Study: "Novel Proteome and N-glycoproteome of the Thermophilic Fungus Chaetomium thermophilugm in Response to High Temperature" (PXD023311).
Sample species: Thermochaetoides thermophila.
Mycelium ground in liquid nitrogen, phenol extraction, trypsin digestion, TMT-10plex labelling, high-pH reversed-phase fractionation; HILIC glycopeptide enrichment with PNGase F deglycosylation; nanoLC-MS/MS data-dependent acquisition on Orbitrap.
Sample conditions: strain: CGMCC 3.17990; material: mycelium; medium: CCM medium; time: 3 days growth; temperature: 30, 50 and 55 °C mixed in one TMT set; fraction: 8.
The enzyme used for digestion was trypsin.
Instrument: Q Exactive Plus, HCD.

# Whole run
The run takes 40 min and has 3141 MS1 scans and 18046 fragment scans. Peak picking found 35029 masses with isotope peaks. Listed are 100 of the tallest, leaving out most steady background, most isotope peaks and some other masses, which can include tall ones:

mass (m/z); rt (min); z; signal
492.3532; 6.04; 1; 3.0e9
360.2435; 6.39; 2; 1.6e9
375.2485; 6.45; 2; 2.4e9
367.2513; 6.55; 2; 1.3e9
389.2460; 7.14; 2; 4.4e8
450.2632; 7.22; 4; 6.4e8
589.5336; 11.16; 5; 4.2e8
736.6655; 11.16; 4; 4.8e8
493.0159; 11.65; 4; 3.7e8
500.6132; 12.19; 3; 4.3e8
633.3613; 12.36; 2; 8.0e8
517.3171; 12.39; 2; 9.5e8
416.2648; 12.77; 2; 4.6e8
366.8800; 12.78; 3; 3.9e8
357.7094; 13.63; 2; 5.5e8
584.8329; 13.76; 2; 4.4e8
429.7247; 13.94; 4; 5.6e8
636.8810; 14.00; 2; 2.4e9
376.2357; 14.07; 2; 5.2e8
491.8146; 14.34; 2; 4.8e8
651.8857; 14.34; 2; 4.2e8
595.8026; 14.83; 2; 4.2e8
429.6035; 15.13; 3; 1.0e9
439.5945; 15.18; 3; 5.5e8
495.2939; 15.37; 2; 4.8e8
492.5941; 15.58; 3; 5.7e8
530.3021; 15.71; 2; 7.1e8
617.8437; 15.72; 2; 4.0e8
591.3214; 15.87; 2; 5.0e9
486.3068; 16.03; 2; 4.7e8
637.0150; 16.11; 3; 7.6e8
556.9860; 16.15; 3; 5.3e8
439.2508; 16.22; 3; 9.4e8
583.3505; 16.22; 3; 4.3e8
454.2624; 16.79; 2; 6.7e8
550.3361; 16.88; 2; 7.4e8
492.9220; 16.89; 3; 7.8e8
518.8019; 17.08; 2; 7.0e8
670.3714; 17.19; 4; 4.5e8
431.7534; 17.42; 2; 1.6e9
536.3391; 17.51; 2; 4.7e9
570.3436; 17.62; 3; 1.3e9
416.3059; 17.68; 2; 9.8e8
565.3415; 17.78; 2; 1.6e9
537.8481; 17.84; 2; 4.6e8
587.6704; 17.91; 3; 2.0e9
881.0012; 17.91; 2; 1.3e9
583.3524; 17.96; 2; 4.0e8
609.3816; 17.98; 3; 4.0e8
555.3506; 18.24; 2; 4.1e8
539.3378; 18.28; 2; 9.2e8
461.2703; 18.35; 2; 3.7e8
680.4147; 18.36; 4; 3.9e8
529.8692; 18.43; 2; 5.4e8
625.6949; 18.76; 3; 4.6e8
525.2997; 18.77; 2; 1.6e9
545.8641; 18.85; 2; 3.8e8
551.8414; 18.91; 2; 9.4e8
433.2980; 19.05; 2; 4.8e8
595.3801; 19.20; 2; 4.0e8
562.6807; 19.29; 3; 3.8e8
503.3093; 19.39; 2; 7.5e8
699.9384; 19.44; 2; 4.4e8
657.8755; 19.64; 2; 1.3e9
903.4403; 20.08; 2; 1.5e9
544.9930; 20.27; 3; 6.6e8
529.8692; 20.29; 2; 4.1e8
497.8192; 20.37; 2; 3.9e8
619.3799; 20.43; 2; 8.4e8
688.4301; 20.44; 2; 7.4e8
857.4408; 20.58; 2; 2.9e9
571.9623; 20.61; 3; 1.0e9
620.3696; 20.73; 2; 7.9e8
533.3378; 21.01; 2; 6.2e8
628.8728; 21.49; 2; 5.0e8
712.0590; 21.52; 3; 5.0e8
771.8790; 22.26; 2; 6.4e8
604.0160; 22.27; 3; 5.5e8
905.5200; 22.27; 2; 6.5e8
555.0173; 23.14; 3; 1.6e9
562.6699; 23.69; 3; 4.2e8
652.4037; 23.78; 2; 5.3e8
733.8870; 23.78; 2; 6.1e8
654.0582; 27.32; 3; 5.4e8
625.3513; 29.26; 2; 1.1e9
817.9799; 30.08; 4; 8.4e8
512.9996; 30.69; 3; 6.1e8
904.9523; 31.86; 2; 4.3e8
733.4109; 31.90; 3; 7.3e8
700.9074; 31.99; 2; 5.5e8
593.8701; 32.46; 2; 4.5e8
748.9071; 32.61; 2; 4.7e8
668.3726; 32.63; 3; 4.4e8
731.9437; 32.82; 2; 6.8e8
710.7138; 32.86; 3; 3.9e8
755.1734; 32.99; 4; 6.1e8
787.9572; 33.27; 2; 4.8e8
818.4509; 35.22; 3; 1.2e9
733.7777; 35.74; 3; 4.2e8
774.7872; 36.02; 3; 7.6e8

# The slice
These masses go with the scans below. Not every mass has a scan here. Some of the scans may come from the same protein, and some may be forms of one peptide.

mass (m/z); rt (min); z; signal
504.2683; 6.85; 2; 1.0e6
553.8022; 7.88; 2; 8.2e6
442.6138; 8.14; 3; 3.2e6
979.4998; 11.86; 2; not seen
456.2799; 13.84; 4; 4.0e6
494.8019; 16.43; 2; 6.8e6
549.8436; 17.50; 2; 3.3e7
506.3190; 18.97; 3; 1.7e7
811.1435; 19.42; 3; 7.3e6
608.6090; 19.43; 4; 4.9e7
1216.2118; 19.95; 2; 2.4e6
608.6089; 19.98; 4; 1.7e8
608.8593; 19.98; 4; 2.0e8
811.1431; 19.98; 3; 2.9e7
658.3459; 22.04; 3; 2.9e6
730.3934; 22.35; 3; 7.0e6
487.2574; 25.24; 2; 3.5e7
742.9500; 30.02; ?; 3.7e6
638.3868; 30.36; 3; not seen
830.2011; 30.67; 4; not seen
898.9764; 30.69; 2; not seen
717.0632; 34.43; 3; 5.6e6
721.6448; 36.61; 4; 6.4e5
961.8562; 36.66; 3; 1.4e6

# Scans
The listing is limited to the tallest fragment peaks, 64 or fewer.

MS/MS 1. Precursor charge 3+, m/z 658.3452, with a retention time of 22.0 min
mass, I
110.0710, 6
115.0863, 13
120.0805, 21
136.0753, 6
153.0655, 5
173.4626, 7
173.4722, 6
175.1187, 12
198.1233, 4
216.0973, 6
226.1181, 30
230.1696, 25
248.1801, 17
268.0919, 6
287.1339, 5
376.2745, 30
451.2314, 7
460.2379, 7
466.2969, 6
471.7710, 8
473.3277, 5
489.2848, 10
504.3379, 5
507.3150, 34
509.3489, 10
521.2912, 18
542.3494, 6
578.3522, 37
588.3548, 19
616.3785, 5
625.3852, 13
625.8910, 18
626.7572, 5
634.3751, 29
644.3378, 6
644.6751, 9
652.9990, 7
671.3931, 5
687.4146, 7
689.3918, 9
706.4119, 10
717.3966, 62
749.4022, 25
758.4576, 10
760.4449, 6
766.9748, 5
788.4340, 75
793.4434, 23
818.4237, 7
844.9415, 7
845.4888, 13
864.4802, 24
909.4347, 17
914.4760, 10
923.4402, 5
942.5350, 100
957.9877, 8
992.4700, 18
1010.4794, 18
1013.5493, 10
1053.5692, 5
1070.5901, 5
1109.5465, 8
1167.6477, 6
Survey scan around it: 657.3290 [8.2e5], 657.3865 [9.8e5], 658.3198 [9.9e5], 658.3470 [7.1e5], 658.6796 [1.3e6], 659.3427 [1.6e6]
Annotation: 136.0753 imm(Y) | 230.1696 whole tag | 287.1339 internal-ASQ | 376.2745 y1 | 507.3150 y2 | 521.2912 b3 | 578.3522 y3 | 634.3751 b4 | 706.4119 y4 | 749.4022 b5 | 793.4434 y5 | 864.4802 y6 | 909.4347 b6 | 992.4700 b7-H2O | 1010.4794 b7 | 1109.5465 b8
Sequences that fit:
  [TMT6plex]-GYALN[Deamidated]C[Carbamidomethyl]TVASQAMK[TMT6plex] [confident, 99%]

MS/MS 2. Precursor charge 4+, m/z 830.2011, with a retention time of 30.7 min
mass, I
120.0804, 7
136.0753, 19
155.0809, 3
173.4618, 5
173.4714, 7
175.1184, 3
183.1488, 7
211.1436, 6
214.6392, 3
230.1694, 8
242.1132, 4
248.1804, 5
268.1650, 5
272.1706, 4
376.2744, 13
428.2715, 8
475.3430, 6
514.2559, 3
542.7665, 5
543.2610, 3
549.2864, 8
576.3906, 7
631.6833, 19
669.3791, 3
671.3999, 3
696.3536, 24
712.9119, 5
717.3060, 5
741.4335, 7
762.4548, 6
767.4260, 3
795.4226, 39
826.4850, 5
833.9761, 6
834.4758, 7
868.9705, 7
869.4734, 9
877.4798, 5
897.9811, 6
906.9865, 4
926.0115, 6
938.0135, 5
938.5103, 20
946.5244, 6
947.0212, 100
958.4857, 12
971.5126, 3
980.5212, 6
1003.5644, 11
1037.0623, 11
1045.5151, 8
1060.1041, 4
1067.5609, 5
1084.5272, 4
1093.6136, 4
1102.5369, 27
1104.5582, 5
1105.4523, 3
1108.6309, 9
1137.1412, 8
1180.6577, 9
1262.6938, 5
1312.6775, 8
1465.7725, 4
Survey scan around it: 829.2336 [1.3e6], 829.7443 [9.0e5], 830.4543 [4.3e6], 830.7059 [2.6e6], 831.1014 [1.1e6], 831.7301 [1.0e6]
Annotation: 120.0804 imm(F) | 136.0753 imm(Y) | 155.0809 internal-GP | 175.1184 y1 | 183.1488 internal-PL-CO | 211.1436 internal-PL | 214.6392 y3++ | 230.1694 whole tag | 242.1132 internal-SGP | 268.1650 internal-GPL | 272.1706 y2 | 428.2715 y3 | 549.2864 b3 | 631.6833 y14+++ | 669.3791 y15+++ | 696.3536 b4 | 712.9119 y10++ | 767.4260 a5 | 795.4226 b5 | 826.4850 internal-PEIEK[TMT6plex] | 833.9761 y12++ | 834.4758 y12++ M+1 | 938.0135 y14-H2O++ | 938.5103 y14-NH3++ | 947.0212 y14++ | 958.4857 b6 | 1003.5644 y15++ | 1045.5151 b7 | 1060.1041 y16++ | 1067.5609 y9 | 1084.5272 b8-H2O | 1102.5369 b8 | 1108.6309 y17++ | 1137.1412 y18++ | 1180.6577 y19++ | 1312.6775 b10
Sequences that fit:
  [TMT6plex]-DGFFVYSGPLIPEIEK[TMT6plex]PAVQEDRPR [confident, 99%]

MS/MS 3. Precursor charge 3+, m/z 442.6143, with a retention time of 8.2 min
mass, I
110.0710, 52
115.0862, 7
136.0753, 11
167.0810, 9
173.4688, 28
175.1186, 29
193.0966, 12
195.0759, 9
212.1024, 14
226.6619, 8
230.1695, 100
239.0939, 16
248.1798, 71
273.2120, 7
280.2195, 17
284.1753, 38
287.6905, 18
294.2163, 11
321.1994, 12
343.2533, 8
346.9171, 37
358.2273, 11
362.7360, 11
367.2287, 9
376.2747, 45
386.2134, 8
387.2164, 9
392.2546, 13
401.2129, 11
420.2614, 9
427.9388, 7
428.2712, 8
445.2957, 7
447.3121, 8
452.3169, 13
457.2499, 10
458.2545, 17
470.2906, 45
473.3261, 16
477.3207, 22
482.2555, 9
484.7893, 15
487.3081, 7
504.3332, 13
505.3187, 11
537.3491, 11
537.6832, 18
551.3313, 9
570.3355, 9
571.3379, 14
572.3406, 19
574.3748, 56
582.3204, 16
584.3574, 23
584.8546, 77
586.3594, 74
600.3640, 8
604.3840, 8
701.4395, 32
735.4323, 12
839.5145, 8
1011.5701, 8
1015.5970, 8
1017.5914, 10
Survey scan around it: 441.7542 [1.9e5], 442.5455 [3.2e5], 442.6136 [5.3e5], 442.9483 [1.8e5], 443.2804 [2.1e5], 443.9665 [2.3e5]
Annotation: 230.1695 whole tag | 284.1753 b3-NH3++ | 287.6905 y3++ | 376.2747 y1 | 420.2614 y6++ | 470.2906 b2-NH3 | 477.3207 y2 | 574.3748 y3 | 735.4323 b5-NH3 | 839.5145 y6
Sequences that fit:
  [TMT6plex]-TRPPAPTK[TMT6plex] [likely, 65%]

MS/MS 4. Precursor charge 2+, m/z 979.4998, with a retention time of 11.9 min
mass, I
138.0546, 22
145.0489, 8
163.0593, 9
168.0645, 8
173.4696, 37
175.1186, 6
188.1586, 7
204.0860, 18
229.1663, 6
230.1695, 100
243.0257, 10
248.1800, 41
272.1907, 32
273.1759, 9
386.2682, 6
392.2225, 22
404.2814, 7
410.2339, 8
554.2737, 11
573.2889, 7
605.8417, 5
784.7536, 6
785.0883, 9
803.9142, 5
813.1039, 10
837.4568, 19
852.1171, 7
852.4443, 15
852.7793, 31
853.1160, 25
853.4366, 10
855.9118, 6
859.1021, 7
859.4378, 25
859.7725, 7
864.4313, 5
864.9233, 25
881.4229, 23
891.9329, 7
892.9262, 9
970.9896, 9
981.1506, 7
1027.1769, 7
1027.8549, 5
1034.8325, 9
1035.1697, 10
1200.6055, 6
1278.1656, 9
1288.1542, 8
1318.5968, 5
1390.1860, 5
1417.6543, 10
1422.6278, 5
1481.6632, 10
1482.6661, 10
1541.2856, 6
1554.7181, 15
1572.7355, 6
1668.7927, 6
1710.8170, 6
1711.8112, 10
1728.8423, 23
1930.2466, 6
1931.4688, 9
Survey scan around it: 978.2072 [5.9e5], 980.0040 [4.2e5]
Annotation: no assignments
Sequences that fit: not identified

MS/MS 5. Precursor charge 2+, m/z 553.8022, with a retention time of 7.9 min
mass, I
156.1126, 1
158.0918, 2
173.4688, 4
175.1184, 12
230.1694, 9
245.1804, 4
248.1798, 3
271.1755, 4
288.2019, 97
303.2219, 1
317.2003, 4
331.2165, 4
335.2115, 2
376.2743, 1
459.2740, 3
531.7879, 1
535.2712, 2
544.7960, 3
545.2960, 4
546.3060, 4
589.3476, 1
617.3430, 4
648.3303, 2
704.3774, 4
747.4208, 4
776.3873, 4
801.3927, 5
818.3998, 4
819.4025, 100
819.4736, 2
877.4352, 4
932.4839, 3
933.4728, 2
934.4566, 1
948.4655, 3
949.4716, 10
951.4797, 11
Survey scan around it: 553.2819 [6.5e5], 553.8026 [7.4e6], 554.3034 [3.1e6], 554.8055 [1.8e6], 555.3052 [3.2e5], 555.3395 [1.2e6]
Annotation: 158.0918 y1-NH3 | 175.1184 y1 | 230.1694 whole tag | 271.1755 y2-NH3 | 288.2019 y2 | 303.2219 a1 | 331.2165 b1 | 459.2740 b2 | 544.7960 p-H2O++ | 545.2960 p-H2O++ M+1 | 546.3060 b3 | 589.3476 a4 | 617.3430 b4 | 648.3303 y6 | 704.3774 b5 | 776.3873 y7 | 801.3927 b6-H2O | 819.4025 b6 | 932.4839 b7
Sequences that fit:
  [TMT6plex]-TQSASDIR [confident, 99%]

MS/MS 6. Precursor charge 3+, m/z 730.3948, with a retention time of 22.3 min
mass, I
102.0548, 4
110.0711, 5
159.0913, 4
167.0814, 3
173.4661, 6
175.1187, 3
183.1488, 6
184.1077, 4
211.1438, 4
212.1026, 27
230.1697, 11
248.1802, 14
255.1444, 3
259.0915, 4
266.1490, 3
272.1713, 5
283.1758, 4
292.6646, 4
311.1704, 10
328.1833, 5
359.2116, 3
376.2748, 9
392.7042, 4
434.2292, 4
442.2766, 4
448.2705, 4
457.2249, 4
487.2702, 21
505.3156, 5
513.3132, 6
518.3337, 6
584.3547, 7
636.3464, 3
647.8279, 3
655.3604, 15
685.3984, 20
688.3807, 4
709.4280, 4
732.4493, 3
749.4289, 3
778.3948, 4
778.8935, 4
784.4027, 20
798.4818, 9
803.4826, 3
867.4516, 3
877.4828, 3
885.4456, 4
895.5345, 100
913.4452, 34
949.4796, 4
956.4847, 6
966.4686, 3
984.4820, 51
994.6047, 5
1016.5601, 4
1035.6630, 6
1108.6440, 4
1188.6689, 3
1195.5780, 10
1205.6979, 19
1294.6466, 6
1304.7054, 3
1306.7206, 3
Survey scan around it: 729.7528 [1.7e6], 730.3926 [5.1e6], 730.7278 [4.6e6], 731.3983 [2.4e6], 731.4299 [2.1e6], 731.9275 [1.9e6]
Annotation: 102.0548 imm(E) | 175.1187 y1 | 183.1488 internal-PL-CO | 184.1077 internal-PN-CO | 211.1438 internal-PL | 212.1026 internal-PN | 230.1697 whole tag | 255.1444 y2-NH3 | 259.0915 internal-EE | 272.1713 y2 | 311.1704 internal-PNV | 359.2116 b1 | 442.2766 y4 | 448.2705 y9++ | 487.2702 b2 | 513.3132 y5 | 584.3547 y6 | 655.3604 b4 | 685.3984 y7 | 784.4027 b5 | 798.4818 y8 | 885.4456 a6 | 895.5345 y9 | 913.4452 b6 | 956.4847 a7 | 966.4686 b7-H2O | 984.4820 b7 | 994.6047 y10 | 1108.6440 y11 | 1188.6689 y12-NH3 | 1195.5780 b9 | 1205.6979 y12 | 1294.6466 b10
Sequences that fit:
  [TMT6plex]-EQPAEEAPNVPLTAAGLPR [confident, 99%]

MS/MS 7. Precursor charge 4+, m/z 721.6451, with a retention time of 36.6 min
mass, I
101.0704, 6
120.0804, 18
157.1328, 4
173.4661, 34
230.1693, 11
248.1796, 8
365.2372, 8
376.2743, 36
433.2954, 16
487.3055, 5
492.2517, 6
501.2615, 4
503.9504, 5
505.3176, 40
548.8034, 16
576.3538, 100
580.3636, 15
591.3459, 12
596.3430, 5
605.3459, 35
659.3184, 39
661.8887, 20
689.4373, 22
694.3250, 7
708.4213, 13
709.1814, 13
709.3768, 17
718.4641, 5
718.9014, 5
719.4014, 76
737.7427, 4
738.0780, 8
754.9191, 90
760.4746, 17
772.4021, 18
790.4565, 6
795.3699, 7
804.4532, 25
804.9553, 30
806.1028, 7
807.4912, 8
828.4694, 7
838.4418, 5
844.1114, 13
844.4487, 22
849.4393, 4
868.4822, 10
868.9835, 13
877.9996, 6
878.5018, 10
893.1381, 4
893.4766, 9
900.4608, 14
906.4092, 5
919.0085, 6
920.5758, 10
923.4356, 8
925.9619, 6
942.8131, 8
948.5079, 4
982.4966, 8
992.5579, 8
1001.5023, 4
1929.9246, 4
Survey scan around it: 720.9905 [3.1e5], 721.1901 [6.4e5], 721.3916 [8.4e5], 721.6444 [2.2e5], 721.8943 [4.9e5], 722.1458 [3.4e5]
Annotation: 101.0704 imm(Q) | 120.0804 imm(F) | 230.1693 whole tag | 376.2743 y1 | 433.2954 y2 | 580.3636 y3 | 659.3184 b5 | 708.4213 y4 | 772.4021 b6 | 790.4565 y5-NH3 | 807.4912 y5 | 828.4694 y13++ | 877.9996 y14++ | 878.5018 y14++ M+1 | 900.4608 b7 | 920.5758 y6 | 925.9619 b16++ | 982.4966 b17++ | 992.5579 y16++ | 1001.5023 b8
Sequences that fit:
  [TMT6plex]-AEGGDIQTQVDAALDHLLVQFGK[TMT6plex] [confident, 99%]

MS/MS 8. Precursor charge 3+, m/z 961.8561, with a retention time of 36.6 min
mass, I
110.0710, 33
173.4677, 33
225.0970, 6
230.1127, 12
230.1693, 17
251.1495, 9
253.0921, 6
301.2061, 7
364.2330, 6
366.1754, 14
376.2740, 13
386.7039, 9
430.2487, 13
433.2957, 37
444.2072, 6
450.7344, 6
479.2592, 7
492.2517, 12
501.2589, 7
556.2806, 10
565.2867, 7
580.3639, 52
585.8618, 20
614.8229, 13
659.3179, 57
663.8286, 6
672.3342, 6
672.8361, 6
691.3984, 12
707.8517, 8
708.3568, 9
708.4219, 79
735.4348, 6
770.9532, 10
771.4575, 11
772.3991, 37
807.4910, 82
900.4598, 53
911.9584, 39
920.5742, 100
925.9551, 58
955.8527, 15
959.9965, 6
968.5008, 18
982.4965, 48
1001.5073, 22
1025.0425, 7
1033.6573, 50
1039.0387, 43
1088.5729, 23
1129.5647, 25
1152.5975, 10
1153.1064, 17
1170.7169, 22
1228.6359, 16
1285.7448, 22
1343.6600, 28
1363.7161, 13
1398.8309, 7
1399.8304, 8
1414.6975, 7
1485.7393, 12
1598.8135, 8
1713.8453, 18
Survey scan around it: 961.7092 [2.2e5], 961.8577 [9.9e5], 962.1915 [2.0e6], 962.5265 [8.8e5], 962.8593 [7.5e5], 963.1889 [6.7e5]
Same neutral mass as scan 7, in a different charge state and at about the same time. The peaks in common include scan 7's b16++, b17++, y1, y2, y3, y4, y5 and y6.
Annotation: 110.0710 imm(H) | 225.0970 internal-DH-CO | 230.1127 internal-QT | 230.1693 whole tag | 251.1495 internal-HL | 253.0921 internal-DH | 301.2061 b1 | 364.2330 internal-HLL | 366.1754 internal-LDH | 376.2740 y1 | 430.2487 b2 | 433.2957 y2 | 444.2072 internal-TQVD | 479.2592 internal-LDHL | 580.3639 y3 | 585.8618 y8++ | 659.3179 b5 | 691.3984 y4-NH3 | 708.4219 y4 | 735.4348 y11++ | 770.9532 y12++ | 771.4575 y12++ M+1 | 772.3991 b6 | 807.4910 y5 | 900.4598 b7 | 920.5742 y6 | 925.9551 b16++ | 955.8527 p-H2O+++ | 982.4965 b17++ | 1001.5073 b8 | 1033.6573 y7 | 1039.0387 b18++ | 1088.5729 b19++ | 1129.5647 b9 | 1152.5975 b20++ | 1153.1064 b20++ M+1 | 1170.7169 y8 | 1228.6359 b10 | 1285.7448 y9 | 1343.6600 b11 | 1398.8309 y10 | 1399.8304 y10 M+1 | 1414.6975 b12 | 1485.7393 b13 | 1598.8135 b14 | 1713.8453 b15
Sequences that fit:
  [TMT6plex]-AEGGDIQTQVDAALDHLLVQFGK[TMT6plex] [confident, 99%]

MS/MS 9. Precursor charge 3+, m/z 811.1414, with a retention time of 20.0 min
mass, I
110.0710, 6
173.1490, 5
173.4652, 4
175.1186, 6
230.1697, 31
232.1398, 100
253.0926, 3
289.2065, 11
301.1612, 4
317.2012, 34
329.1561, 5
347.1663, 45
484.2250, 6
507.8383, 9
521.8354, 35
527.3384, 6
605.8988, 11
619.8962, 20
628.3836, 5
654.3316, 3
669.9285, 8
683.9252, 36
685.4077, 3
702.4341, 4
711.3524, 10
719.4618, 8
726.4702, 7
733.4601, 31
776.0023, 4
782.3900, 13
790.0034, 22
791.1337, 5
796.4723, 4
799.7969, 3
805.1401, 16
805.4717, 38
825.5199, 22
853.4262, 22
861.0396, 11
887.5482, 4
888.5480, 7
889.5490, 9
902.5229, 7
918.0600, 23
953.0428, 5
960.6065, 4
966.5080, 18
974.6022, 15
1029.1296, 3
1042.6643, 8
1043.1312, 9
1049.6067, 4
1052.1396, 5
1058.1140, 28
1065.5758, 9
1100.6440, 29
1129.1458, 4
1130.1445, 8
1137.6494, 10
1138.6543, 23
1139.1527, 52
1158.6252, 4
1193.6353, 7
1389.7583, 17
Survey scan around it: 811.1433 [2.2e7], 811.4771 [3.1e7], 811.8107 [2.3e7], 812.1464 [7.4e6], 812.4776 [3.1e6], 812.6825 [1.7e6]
Annotation: 110.0710 imm(H) | 175.1186 y1 | 230.1697 whole tag | 232.1398 y2 | 253.0926 internal-HN[Deamidated] | 289.2065 a1 | 317.2012 b1 | 329.1561 y3-H2O | 347.1663 y3 | 484.2250 y4 | 521.8354 b6++ | 527.3384 b3 | 619.8962 b8++ | 628.3836 b4 | 654.3316 y6 | 683.9252 b9++ | 685.4077 b5 | 711.3524 y7 | 726.4702 internal-PLTGK[TMT6plex] | 733.4601 b10++ | 782.3900 y8 | 790.0034 b11++ | 805.1401 p-H2O+++ | 805.4717 p-NH3+++ | 825.5199 b12++ | 853.4262 y9 | 861.0396 b13++ | 889.5490 b14++ | 902.5229 y16++ | 918.0600 b15++ | 953.0428 y17++ | 966.5080 y10 | 974.6022 b16++ | 1042.6643 b6 | 1043.1312 b17++ | 1049.6067 y19-NH3++ | 1058.1140 y19++ | 1065.5758 y11 | 1100.6440 b18++ | 1129.1458 b19++ | 1193.6353 y12 | 1389.7583 y14
Sequences that fit:
  [TMT6plex]-SPLTGK[TMT6plex]PVQVIAAGGIHN[Deamidated]GR [confident, 99%]

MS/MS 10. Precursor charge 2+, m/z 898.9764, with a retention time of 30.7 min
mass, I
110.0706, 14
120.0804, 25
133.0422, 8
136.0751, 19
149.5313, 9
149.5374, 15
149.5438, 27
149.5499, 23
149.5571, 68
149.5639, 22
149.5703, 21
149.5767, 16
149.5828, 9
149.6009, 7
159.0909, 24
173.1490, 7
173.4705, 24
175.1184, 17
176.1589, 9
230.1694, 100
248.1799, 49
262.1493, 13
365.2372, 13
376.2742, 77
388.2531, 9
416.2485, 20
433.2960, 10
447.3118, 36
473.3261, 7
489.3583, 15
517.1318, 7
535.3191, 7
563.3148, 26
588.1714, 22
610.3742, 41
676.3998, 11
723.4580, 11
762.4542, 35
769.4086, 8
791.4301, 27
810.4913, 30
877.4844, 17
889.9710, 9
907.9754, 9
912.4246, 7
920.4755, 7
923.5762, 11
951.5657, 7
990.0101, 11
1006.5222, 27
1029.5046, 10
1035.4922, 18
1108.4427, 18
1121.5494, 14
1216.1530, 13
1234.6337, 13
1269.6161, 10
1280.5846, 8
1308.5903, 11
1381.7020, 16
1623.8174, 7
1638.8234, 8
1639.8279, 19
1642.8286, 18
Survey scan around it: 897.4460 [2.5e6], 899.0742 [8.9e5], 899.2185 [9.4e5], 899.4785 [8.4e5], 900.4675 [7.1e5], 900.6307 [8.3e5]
Annotation: 120.0804 imm(F) | 159.0909 imm(W) | 230.1694 whole tag | 376.2742 y1 | 388.2531 a1 | 416.2485 b1 | 489.3583 y2 | 535.3191 a2 | 563.3148 b2 | 676.3998 b3 | 762.4542 y5 | 791.4301 b4 | 877.4844 y6 | 889.9710 p-H2O++ | 920.4755 b5 | 1006.5222 y7 | 1035.4922 b6 | 1121.5494 y8 | 1234.6337 y9 | 1308.5903 b9 | 1381.7020 y10
Sequences that fit:
  [TMT6plex]-WFIDEDSGELK[TMT6plex] [confident, 99%]

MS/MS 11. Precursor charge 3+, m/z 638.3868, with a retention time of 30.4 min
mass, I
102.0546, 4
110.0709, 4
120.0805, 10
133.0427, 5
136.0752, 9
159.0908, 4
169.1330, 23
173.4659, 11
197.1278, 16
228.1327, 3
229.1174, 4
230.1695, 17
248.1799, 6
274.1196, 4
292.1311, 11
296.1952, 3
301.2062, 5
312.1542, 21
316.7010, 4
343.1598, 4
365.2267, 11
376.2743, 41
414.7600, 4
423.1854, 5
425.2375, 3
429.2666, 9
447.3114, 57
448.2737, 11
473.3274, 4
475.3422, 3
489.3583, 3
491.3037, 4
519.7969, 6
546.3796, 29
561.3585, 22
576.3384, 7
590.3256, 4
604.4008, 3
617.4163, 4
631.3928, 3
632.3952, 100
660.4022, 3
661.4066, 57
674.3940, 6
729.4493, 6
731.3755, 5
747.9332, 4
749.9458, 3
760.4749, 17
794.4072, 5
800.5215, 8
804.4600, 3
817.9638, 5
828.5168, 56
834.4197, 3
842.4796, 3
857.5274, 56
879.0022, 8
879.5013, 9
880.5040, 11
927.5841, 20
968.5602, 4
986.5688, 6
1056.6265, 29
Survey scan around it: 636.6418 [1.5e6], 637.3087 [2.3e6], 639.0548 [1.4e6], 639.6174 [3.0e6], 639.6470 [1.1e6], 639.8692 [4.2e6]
Annotation: 102.0546 imm(E) | 120.0805 imm(F) | 169.1330 internal-PV-CO | 197.1278 internal-PV | 229.1174 internal-VE | 230.1695 whole tag | 296.1952 internal-PVV | 301.2062 b1 | 312.1542 internal-PVD | 376.2743 y1 | 425.2375 internal-PVVE | 429.2666 y6++ | 447.3114 y2 | 448.2737 b2 | 546.3796 y3 | 561.3585 b3 | 604.4008 a4 | 632.3952 b4 | 661.4066 y4 | 729.4493 b5 | 760.4749 y5 | 800.5215 a6 | 828.5168 b6 | 857.5274 y6 | 927.5841 b7 | 968.5602 y7-H2O | 986.5688 y7 | 1056.6265 b8
Sequences that fit:
  [TMT6plex]-AFLAPVVEPVDVAK[TMT6plex] [confident, 99%]

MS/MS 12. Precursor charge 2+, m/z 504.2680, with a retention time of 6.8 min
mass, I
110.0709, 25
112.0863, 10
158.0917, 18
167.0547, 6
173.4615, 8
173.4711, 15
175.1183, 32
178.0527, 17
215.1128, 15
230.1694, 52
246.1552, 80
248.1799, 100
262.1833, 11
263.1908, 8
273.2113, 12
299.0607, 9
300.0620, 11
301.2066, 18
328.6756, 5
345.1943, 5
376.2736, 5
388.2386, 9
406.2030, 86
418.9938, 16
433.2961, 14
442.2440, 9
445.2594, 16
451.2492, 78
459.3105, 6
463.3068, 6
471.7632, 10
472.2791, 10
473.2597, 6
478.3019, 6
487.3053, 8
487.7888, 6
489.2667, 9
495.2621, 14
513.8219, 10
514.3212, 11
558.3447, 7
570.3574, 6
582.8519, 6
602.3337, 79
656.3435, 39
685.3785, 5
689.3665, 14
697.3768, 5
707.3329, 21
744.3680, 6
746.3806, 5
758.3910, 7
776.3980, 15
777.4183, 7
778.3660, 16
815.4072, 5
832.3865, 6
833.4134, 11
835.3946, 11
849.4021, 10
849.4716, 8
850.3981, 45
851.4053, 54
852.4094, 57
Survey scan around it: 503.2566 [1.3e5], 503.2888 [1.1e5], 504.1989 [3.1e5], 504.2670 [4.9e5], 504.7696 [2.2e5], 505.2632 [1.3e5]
Annotation: 112.0863 imm(R-NH3) | 158.0917 y1-NH3 | 175.1183 y1 | 215.1128 y2-NH3 | 230.1694 whole tag | 273.2113 a1 | 301.2066 b1 | 388.2386 b2 | 406.2030 y4 | 459.3105 a3 | 487.3053 b3 | 495.2621 p-H2O++ | 602.3337 b4 | 689.3665 b5 | 707.3329 y7 | 758.3910 b6-H2O | 776.3980 b6 | 815.4072 b7-H2O | 833.4134 b7
Sequences that fit:
  [TMT6plex]-ASVDSSGR [confident, 99%]

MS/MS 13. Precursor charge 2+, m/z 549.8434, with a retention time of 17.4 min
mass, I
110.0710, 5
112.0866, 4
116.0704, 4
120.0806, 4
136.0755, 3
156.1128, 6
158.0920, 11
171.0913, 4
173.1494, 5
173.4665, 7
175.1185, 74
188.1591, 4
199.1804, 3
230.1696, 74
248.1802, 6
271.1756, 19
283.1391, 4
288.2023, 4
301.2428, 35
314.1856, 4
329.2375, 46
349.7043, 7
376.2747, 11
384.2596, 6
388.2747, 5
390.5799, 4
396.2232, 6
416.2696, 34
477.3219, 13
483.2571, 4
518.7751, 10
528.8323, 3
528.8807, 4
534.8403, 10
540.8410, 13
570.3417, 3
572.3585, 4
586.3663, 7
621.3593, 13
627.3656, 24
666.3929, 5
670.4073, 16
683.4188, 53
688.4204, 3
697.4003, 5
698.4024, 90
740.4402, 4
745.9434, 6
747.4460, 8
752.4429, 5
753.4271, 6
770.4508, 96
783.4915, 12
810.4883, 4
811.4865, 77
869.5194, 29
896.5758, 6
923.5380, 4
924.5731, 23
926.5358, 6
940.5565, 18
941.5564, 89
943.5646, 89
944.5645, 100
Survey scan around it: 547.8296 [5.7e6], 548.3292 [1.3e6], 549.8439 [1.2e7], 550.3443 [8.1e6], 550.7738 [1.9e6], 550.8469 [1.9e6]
Annotation: 112.0866 imm(R-NH3) | 158.0920 y1-NH3 | 175.1185 y1 | 230.1696 whole tag | 271.1756 y2-NH3 | 283.1391 internal-PGGA | 288.2023 y2 | 301.2428 a1 | 329.2375 b1 | 384.2596 y3-NH3 | 388.2747 a2 | 396.2232 internal-PGGAL | 416.2696 b2 | 540.8410 p-H2O++ | 570.3417 b4 | 586.3663 y6 | 627.3656 b5 | 666.3929 y7-NH3 | 670.4073 a6 | 683.4188 y7 | 698.4024 b6 | 752.4429 y8-H2O | 753.4271 y8-NH3 | 770.4508 y8 | 783.4915 a7 | 811.4865 b7 | 896.5758 a8 | 924.5731 b8
Sequences that fit:
  [TMT6plex]-VSPGGALLR [confident, 99%]

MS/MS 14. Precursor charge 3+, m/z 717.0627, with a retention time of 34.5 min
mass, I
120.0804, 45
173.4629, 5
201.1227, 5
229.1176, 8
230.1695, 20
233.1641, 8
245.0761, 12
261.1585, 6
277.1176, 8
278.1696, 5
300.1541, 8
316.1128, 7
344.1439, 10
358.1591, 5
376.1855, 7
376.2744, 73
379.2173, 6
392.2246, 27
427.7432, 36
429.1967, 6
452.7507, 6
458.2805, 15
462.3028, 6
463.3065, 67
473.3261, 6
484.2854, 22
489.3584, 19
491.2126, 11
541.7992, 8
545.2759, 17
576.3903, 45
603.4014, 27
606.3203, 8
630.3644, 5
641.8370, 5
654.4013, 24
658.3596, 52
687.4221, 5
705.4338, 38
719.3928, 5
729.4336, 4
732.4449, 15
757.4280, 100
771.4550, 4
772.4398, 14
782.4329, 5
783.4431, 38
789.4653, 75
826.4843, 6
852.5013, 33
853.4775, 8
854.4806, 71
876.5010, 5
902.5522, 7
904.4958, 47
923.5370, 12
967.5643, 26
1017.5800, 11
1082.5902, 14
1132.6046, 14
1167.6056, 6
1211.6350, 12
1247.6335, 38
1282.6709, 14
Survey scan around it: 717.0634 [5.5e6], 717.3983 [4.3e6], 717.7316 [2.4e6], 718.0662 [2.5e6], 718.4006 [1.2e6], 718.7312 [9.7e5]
Annotation: 120.0804 imm(F) | 201.1227 internal-LD-CO | 229.1176 internal-LD | 230.1695 whole tag | 233.1641 internal-FL-CO | 245.0761 internal-DE | 261.1585 internal-FL | 300.1541 internal-IGE | 344.1439 internal-LDD | 358.1591 internal-DEI | 376.1855 internal-FLD | 376.2744 y1 | 489.3584 y2 | 491.2126 internal-FLDD | 545.2759 b3 | 603.4014 y3 | 630.3644 a4 | 658.3596 b4 | 729.4336 a5 | 732.4449 y4 | 757.4280 b5 | 771.4550 y5-H2O | 772.4398 y5-NH3 | 789.4653 y5 | 876.5010 a6 | 902.5522 y6 | 904.4958 b6 | 1017.5800 b7 | 1132.6046 b8 | 1247.6335 b9
Sequences that fit:
  [TMT6plex]-ADEIVFLDDIGENLK[TMT6plex] [confident, 99%]

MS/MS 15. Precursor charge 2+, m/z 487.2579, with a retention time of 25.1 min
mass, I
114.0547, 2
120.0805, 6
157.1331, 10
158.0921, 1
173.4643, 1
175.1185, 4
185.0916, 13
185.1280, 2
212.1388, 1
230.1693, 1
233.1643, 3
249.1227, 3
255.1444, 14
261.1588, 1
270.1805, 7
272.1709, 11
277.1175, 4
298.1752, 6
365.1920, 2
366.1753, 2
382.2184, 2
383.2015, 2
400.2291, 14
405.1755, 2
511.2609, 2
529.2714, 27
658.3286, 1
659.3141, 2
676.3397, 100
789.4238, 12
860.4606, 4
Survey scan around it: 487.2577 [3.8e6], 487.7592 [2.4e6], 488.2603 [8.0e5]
Annotation: 114.0547 b1 | 120.0805 imm(F) | 157.1331 internal-AI-CO | 158.0921 y1-NH3 | 175.1185 y1 | 185.0916 b2 | 185.1280 internal-AI | 233.1643 internal-IF-CO | 249.1227 internal-FE-CO | 255.1444 y2-NH3 | 261.1588 internal-IF | 270.1805 a3 | 272.1709 y2 | 277.1175 internal-FE | 298.1752 b3 | 382.2184 y3-H2O | 383.2015 y3-NH3 | 400.2291 y3 | 405.1755 internal-FEQ | 511.2609 y4-H2O | 529.2714 y4 | 658.3286 y5-H2O | 659.3141 y5-NH3 | 676.3397 y5 | 789.4238 y6 | 860.4606 y7
Sequences that fit:
  [Acetyl]-AAIFEQPR [confident, 99%]

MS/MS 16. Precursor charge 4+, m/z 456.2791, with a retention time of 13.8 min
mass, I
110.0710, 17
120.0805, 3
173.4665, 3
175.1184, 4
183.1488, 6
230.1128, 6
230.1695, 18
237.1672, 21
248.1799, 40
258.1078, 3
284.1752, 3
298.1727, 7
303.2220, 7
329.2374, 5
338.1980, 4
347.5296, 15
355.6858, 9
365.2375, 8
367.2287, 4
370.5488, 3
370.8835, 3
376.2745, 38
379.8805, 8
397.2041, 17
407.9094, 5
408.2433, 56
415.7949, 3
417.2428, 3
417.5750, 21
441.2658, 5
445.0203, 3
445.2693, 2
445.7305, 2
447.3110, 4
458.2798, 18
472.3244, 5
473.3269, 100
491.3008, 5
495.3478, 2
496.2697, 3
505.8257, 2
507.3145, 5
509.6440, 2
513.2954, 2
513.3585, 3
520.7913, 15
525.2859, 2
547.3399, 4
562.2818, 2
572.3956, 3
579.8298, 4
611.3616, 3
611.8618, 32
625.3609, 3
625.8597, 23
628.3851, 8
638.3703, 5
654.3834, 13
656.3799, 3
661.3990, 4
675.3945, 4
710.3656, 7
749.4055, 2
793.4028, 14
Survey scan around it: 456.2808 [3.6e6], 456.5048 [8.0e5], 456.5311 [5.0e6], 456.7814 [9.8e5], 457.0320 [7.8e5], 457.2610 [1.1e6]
Annotation: no assignments
Sequences that fit: unassigned

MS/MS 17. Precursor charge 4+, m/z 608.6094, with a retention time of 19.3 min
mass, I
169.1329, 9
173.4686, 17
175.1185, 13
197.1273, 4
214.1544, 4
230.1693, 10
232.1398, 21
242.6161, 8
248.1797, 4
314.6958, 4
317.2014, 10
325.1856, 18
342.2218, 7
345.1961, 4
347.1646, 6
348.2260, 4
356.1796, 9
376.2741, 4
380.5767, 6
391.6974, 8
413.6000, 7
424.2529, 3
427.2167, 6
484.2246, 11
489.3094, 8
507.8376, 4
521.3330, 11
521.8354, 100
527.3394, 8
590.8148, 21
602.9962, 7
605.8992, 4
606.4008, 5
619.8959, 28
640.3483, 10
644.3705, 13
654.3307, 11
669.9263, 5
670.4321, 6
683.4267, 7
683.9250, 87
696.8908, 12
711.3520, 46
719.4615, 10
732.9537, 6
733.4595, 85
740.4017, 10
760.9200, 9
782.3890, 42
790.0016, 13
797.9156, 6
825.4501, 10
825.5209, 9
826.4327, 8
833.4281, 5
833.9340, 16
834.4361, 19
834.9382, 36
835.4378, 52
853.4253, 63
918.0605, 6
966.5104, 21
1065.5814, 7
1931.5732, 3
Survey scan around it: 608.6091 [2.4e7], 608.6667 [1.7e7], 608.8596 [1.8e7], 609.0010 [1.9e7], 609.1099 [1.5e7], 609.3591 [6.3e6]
The same neutral mass as scan 9, at another charge. The peaks in common include that scan's y3, y4, y6, y7, y8, y9, y10 and y11.
Annotation: 169.1329 internal-PV-CO | 175.1185 y1 | 197.1273 internal-PV | 230.1693 whole tag | 232.1398 y2 | 242.6161 y4++ | 317.2014 b1 | 325.1856 internal-PVQ | 347.1646 y3 | 356.1796 y7++ | 391.6974 y8++ | 424.2529 internal-PVQV | 427.2167 y9++ | 484.2246 y4 | 521.8354 b6++ | 527.3394 b3 | 619.8959 b8++ | 654.3307 y6 | 683.9250 b9++ | 711.3520 y7 | 733.4595 b10++ | 782.3890 y8 | 790.0016 b11++ | 825.5209 b12++ | 853.4253 y9 | 918.0605 b15++ | 966.5104 y10 | 1065.5814 y11
Sequences that fit:
  [TMT6plex]-SPLTGK[TMT6plex]PVQVIAAGGIHN[Deamidated]GR [confident, 99%]

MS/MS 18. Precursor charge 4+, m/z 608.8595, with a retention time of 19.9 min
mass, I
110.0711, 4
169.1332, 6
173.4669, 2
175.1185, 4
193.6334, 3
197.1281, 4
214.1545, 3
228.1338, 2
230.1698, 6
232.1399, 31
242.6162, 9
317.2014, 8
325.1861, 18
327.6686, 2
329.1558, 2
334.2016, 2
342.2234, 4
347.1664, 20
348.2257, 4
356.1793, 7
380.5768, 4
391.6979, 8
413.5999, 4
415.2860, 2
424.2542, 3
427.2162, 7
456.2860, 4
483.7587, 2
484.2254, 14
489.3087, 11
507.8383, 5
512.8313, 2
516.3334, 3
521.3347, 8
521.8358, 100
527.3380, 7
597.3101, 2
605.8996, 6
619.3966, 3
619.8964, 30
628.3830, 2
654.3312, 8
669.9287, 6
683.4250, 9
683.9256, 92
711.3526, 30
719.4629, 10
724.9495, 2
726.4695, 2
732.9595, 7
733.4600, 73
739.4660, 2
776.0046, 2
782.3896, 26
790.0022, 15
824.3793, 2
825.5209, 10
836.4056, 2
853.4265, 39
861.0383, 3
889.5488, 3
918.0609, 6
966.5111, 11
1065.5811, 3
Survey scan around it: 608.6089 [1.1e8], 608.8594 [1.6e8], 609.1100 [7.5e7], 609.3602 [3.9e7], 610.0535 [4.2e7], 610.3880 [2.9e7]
Annotation: 110.0711 imm(H) | 169.1332 internal-PV-CO | 175.1185 y1 | 197.1281 internal-PV | 228.1338 internal-VQ | 230.1698 whole tag | 232.1399 y2 | 242.6162 y4++ | 317.2014 b1 | 325.1861 internal-PVQ | 327.6686 y6++ | 329.1558 y3-H2O | 347.1664 y3 | 356.1793 y7++ | 391.6979 y8++ | 415.2860 internal-GK[TMT6plex] | 424.2542 internal-PVQV | 427.2162 y9++ | 483.7587 y10++ | 484.2254 y4 | 512.8313 b6-H2O++ | 516.3334 internal-TGK[TMT6plex] | 521.8358 b6++ | 527.3380 b3 | 597.3101 y5 | 619.8964 b8++ | 628.3830 b4 | 654.3312 y6 | 683.9256 b9++ | 711.3526 y7 | 724.9495 b10-NH3++ | 726.4695 internal-PLTGK[TMT6plex] | 733.4600 b10++ | 782.3896 y8 | 790.0022 b11++ | 825.5209 b12++ | 836.4056 y9-NH3 | 853.4265 y9 | 861.0383 b13++ | 889.5488 b14++ | 918.0609 b15++ | 966.5111 y10 | 1065.5811 y11
Sequences that fit:
  [TMT6plex]-SPLTGK[TMT6plex]PVQVIAAGGIHN[Deamidated]GR as its M+1 isotope [probable, 90%]

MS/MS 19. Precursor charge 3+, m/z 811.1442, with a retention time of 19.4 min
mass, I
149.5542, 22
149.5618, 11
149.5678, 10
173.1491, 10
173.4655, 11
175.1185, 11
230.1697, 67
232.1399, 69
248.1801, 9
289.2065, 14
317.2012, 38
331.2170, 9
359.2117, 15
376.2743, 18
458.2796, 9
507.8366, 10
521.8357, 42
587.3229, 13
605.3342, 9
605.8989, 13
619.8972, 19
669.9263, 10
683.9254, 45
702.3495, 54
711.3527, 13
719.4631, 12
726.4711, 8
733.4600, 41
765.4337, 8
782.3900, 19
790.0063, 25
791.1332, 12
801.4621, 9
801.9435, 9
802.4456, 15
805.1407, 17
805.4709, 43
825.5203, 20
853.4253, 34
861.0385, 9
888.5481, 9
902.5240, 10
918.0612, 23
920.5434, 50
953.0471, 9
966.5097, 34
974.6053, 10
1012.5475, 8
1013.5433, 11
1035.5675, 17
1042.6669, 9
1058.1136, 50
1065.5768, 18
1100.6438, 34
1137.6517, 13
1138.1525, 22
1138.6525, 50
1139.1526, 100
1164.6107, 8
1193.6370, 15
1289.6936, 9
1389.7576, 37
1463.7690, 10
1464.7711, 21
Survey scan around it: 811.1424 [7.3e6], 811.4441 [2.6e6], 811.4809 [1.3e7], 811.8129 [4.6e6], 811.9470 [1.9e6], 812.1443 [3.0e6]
Same neutral mass as scan 17, at another charge and at about the same time. Recurring here: scan 17's b15++, y1, y2, y7, y8, y9, y10 and y11.
Annotation: 175.1185 y1 | 230.1697 whole tag | 232.1399 y2 | 289.2065 a1 | 317.2012 b1 | 521.8357 b6++ | 619.8972 b8++ | 683.9254 b9++ | 711.3527 y7 | 726.4711 internal-PLTGK[TMT6plex] | 733.4600 b10++ | 782.3900 y8 | 790.0063 b11++ | 805.1407 p-H2O+++ | 805.4709 p-NH3+++ | 825.5203 b12++ | 853.4253 y9 | 861.0385 b13++ | 902.5240 y16++ | 918.0612 b15++ | 953.0471 y17++ | 966.5097 y10 | 974.6053 b16++ | 1042.6669 b6 | 1058.1136 y19++ | 1065.5768 y11 | 1100.6438 b18++ | 1193.6370 y12 | 1389.7576 y14
Sequences that fit:
  [TMT6plex]-SPLTGK[TMT6plex]PVQVIAAGGIHN[Deamidated]GR [confident, 99%]

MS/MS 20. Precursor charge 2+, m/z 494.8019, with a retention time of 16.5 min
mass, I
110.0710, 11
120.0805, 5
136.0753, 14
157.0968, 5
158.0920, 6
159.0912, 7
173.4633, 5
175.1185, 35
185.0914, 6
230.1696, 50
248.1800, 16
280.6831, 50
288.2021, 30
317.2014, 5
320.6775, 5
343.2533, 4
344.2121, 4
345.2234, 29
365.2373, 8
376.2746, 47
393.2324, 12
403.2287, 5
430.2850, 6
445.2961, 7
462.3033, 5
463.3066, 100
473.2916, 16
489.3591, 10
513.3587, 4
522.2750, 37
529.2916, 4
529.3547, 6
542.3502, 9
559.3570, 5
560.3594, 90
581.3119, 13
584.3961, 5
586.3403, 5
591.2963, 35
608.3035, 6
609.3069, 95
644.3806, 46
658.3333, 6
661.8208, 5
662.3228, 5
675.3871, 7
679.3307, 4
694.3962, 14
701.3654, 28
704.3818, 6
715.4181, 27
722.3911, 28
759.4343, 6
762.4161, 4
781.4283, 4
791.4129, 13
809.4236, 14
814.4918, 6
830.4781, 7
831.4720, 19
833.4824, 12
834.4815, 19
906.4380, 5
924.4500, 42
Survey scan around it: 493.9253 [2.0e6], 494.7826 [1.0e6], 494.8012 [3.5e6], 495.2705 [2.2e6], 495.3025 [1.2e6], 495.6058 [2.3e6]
Annotation: 158.0920 y1-NH3 | 175.1185 y1 | 230.1696 whole tag | 317.2014 b1 | 345.2234 y3 | 430.2850 b2 | 529.3547 b3 | 644.3806 b4 | 715.4181 b5 | 814.4918 b6
Sequences that fit:
  [TMT6plex]-SLVDAVR [possible, 60%]

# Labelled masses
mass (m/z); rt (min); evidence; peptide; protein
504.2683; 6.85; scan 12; [TMT6plex]-ASVDSSGR; Uncharacterized protein (G0S898)
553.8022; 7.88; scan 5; [TMT6plex]-TQSASDIR; Uncharacterized protein (G0S898)
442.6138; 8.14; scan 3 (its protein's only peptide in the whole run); [TMT6plex]-TRPPAPTK[TMT6plex] (uncertain); RRM domain-containing protein (G0S9M5), if the peptide is right (rests on one peptide)
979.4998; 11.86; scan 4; not assigned; -
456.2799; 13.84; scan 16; not assigned; -
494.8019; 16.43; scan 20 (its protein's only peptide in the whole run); [TMT6plex]-SLVDAVR (uncertain); Uncharacterized protein (G0SE92), if the peptide is right (rests on one peptide)
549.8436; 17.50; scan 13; [TMT6plex]-VSPGGALLR; Uncharacterized protein (G0S898)
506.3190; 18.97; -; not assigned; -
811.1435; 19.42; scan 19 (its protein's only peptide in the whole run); [TMT6plex]-SPLTGK[TMT6plex]PVQVIAAGGIHN[Deamidated]GR; 2-nitropropane dioxygenase-like protein (G0S8M6) (rests on one peptide)
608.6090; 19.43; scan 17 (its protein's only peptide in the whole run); [TMT6plex]-SPLTGK[TMT6plex]PVQVIAAGGIHN[Deamidated]GR; 2-nitropropane dioxygenase-like protein (G0S8M6) (rests on one peptide)
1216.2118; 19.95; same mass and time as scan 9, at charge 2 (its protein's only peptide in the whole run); [TMT6plex]-SPLTGK[TMT6plex]PVQVIAAGGIHN[Deamidated]GR; 2-nitropropane dioxygenase-like protein (G0S8M6) (rests on one peptide)
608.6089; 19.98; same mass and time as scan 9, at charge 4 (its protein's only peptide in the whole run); [TMT6plex]-SPLTGK[TMT6plex]PVQVIAAGGIHN[Deamidated]GR; 2-nitropropane dioxygenase-like protein (G0S8M6) (rests on one peptide)
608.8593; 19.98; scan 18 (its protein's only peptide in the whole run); [TMT6plex]-SPLTGK[TMT6plex]PVQVIAAGGIHN[Deamidated]GR as its M+1 isotope; 2-nitropropane dioxygenase-like protein (G0S8M6) (rests on one peptide)
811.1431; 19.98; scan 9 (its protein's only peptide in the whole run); [TMT6plex]-SPLTGK[TMT6plex]PVQVIAAGGIHN[Deamidated]GR; 2-nitropropane dioxygenase-like protein (G0S8M6) (rests on one peptide)
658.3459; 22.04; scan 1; [TMT6plex]-GYALN[Deamidated]C[Carbamidomethyl]TVASQAMK[TMT6plex]; T-complex protein 1 subunit alpha (G0S7A2)
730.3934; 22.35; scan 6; [TMT6plex]-EQPAEEAPNVPLTAAGLPR; Hpc2-related domain-containing protein (G0S2I1)
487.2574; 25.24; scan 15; [Acetyl]-AAIFEQPR; T-complex protein 1 subunit alpha (G0S7A2)
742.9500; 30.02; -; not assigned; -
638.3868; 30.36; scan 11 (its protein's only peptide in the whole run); [TMT6plex]-AFLAPVVEPVDVAK[TMT6plex]; Short-chain dehydrogenase/reductase-like protein (G0RXW7) (rests on one peptide)
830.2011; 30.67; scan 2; [TMT6plex]-DGFFVYSGPLIPEIEK[TMT6plex]PAVQEDRPR; Hpc2-related domain-containing protein (G0S2I1)
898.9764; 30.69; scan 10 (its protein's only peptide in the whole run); [TMT6plex]-WFIDEDSGELK[TMT6plex]; Putative 1,3-beta-glucan protein (G0SE02) (rests on one peptide)
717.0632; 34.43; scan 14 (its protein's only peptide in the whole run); [TMT6plex]-ADEIVFLDDIGENLK[TMT6plex]; Uncharacterized protein (G0SEG3) (rests on one peptide)
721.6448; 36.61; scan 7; [TMT6plex]-AEGGDIQTQVDAALDHLLVQFGK[TMT6plex]; Transaldolase (G0S1F6)
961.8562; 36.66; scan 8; [TMT6plex]-AEGGDIQTQVDAALDHLLVQFGK[TMT6plex]; Transaldolase (G0S1F6)

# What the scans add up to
- Scans 1 and 15: 2 peptides of T-complex protein 1 subunit alpha (CTHT_0036130, G0S7A2, Chaetomium thermophilum). These scans cover residues 2-9 and 221-234 of its 566 residues.
- Scans 2 and 6: 2 peptides of Hpc2-related domain-containing protein (CTHT_0017310, G0S2I1, Chaetomium thermophilum). These scans cover residues 53-71 and 546-570 of its 698 residues.
- Scans 5, 12 and 13: 3 peptides of Uncharacterized protein (CTHT_0038060, G0S898, Chaetomium thermophilum). These scans cover residues 6-14, 388-395 and 430-437 of its 460 residues.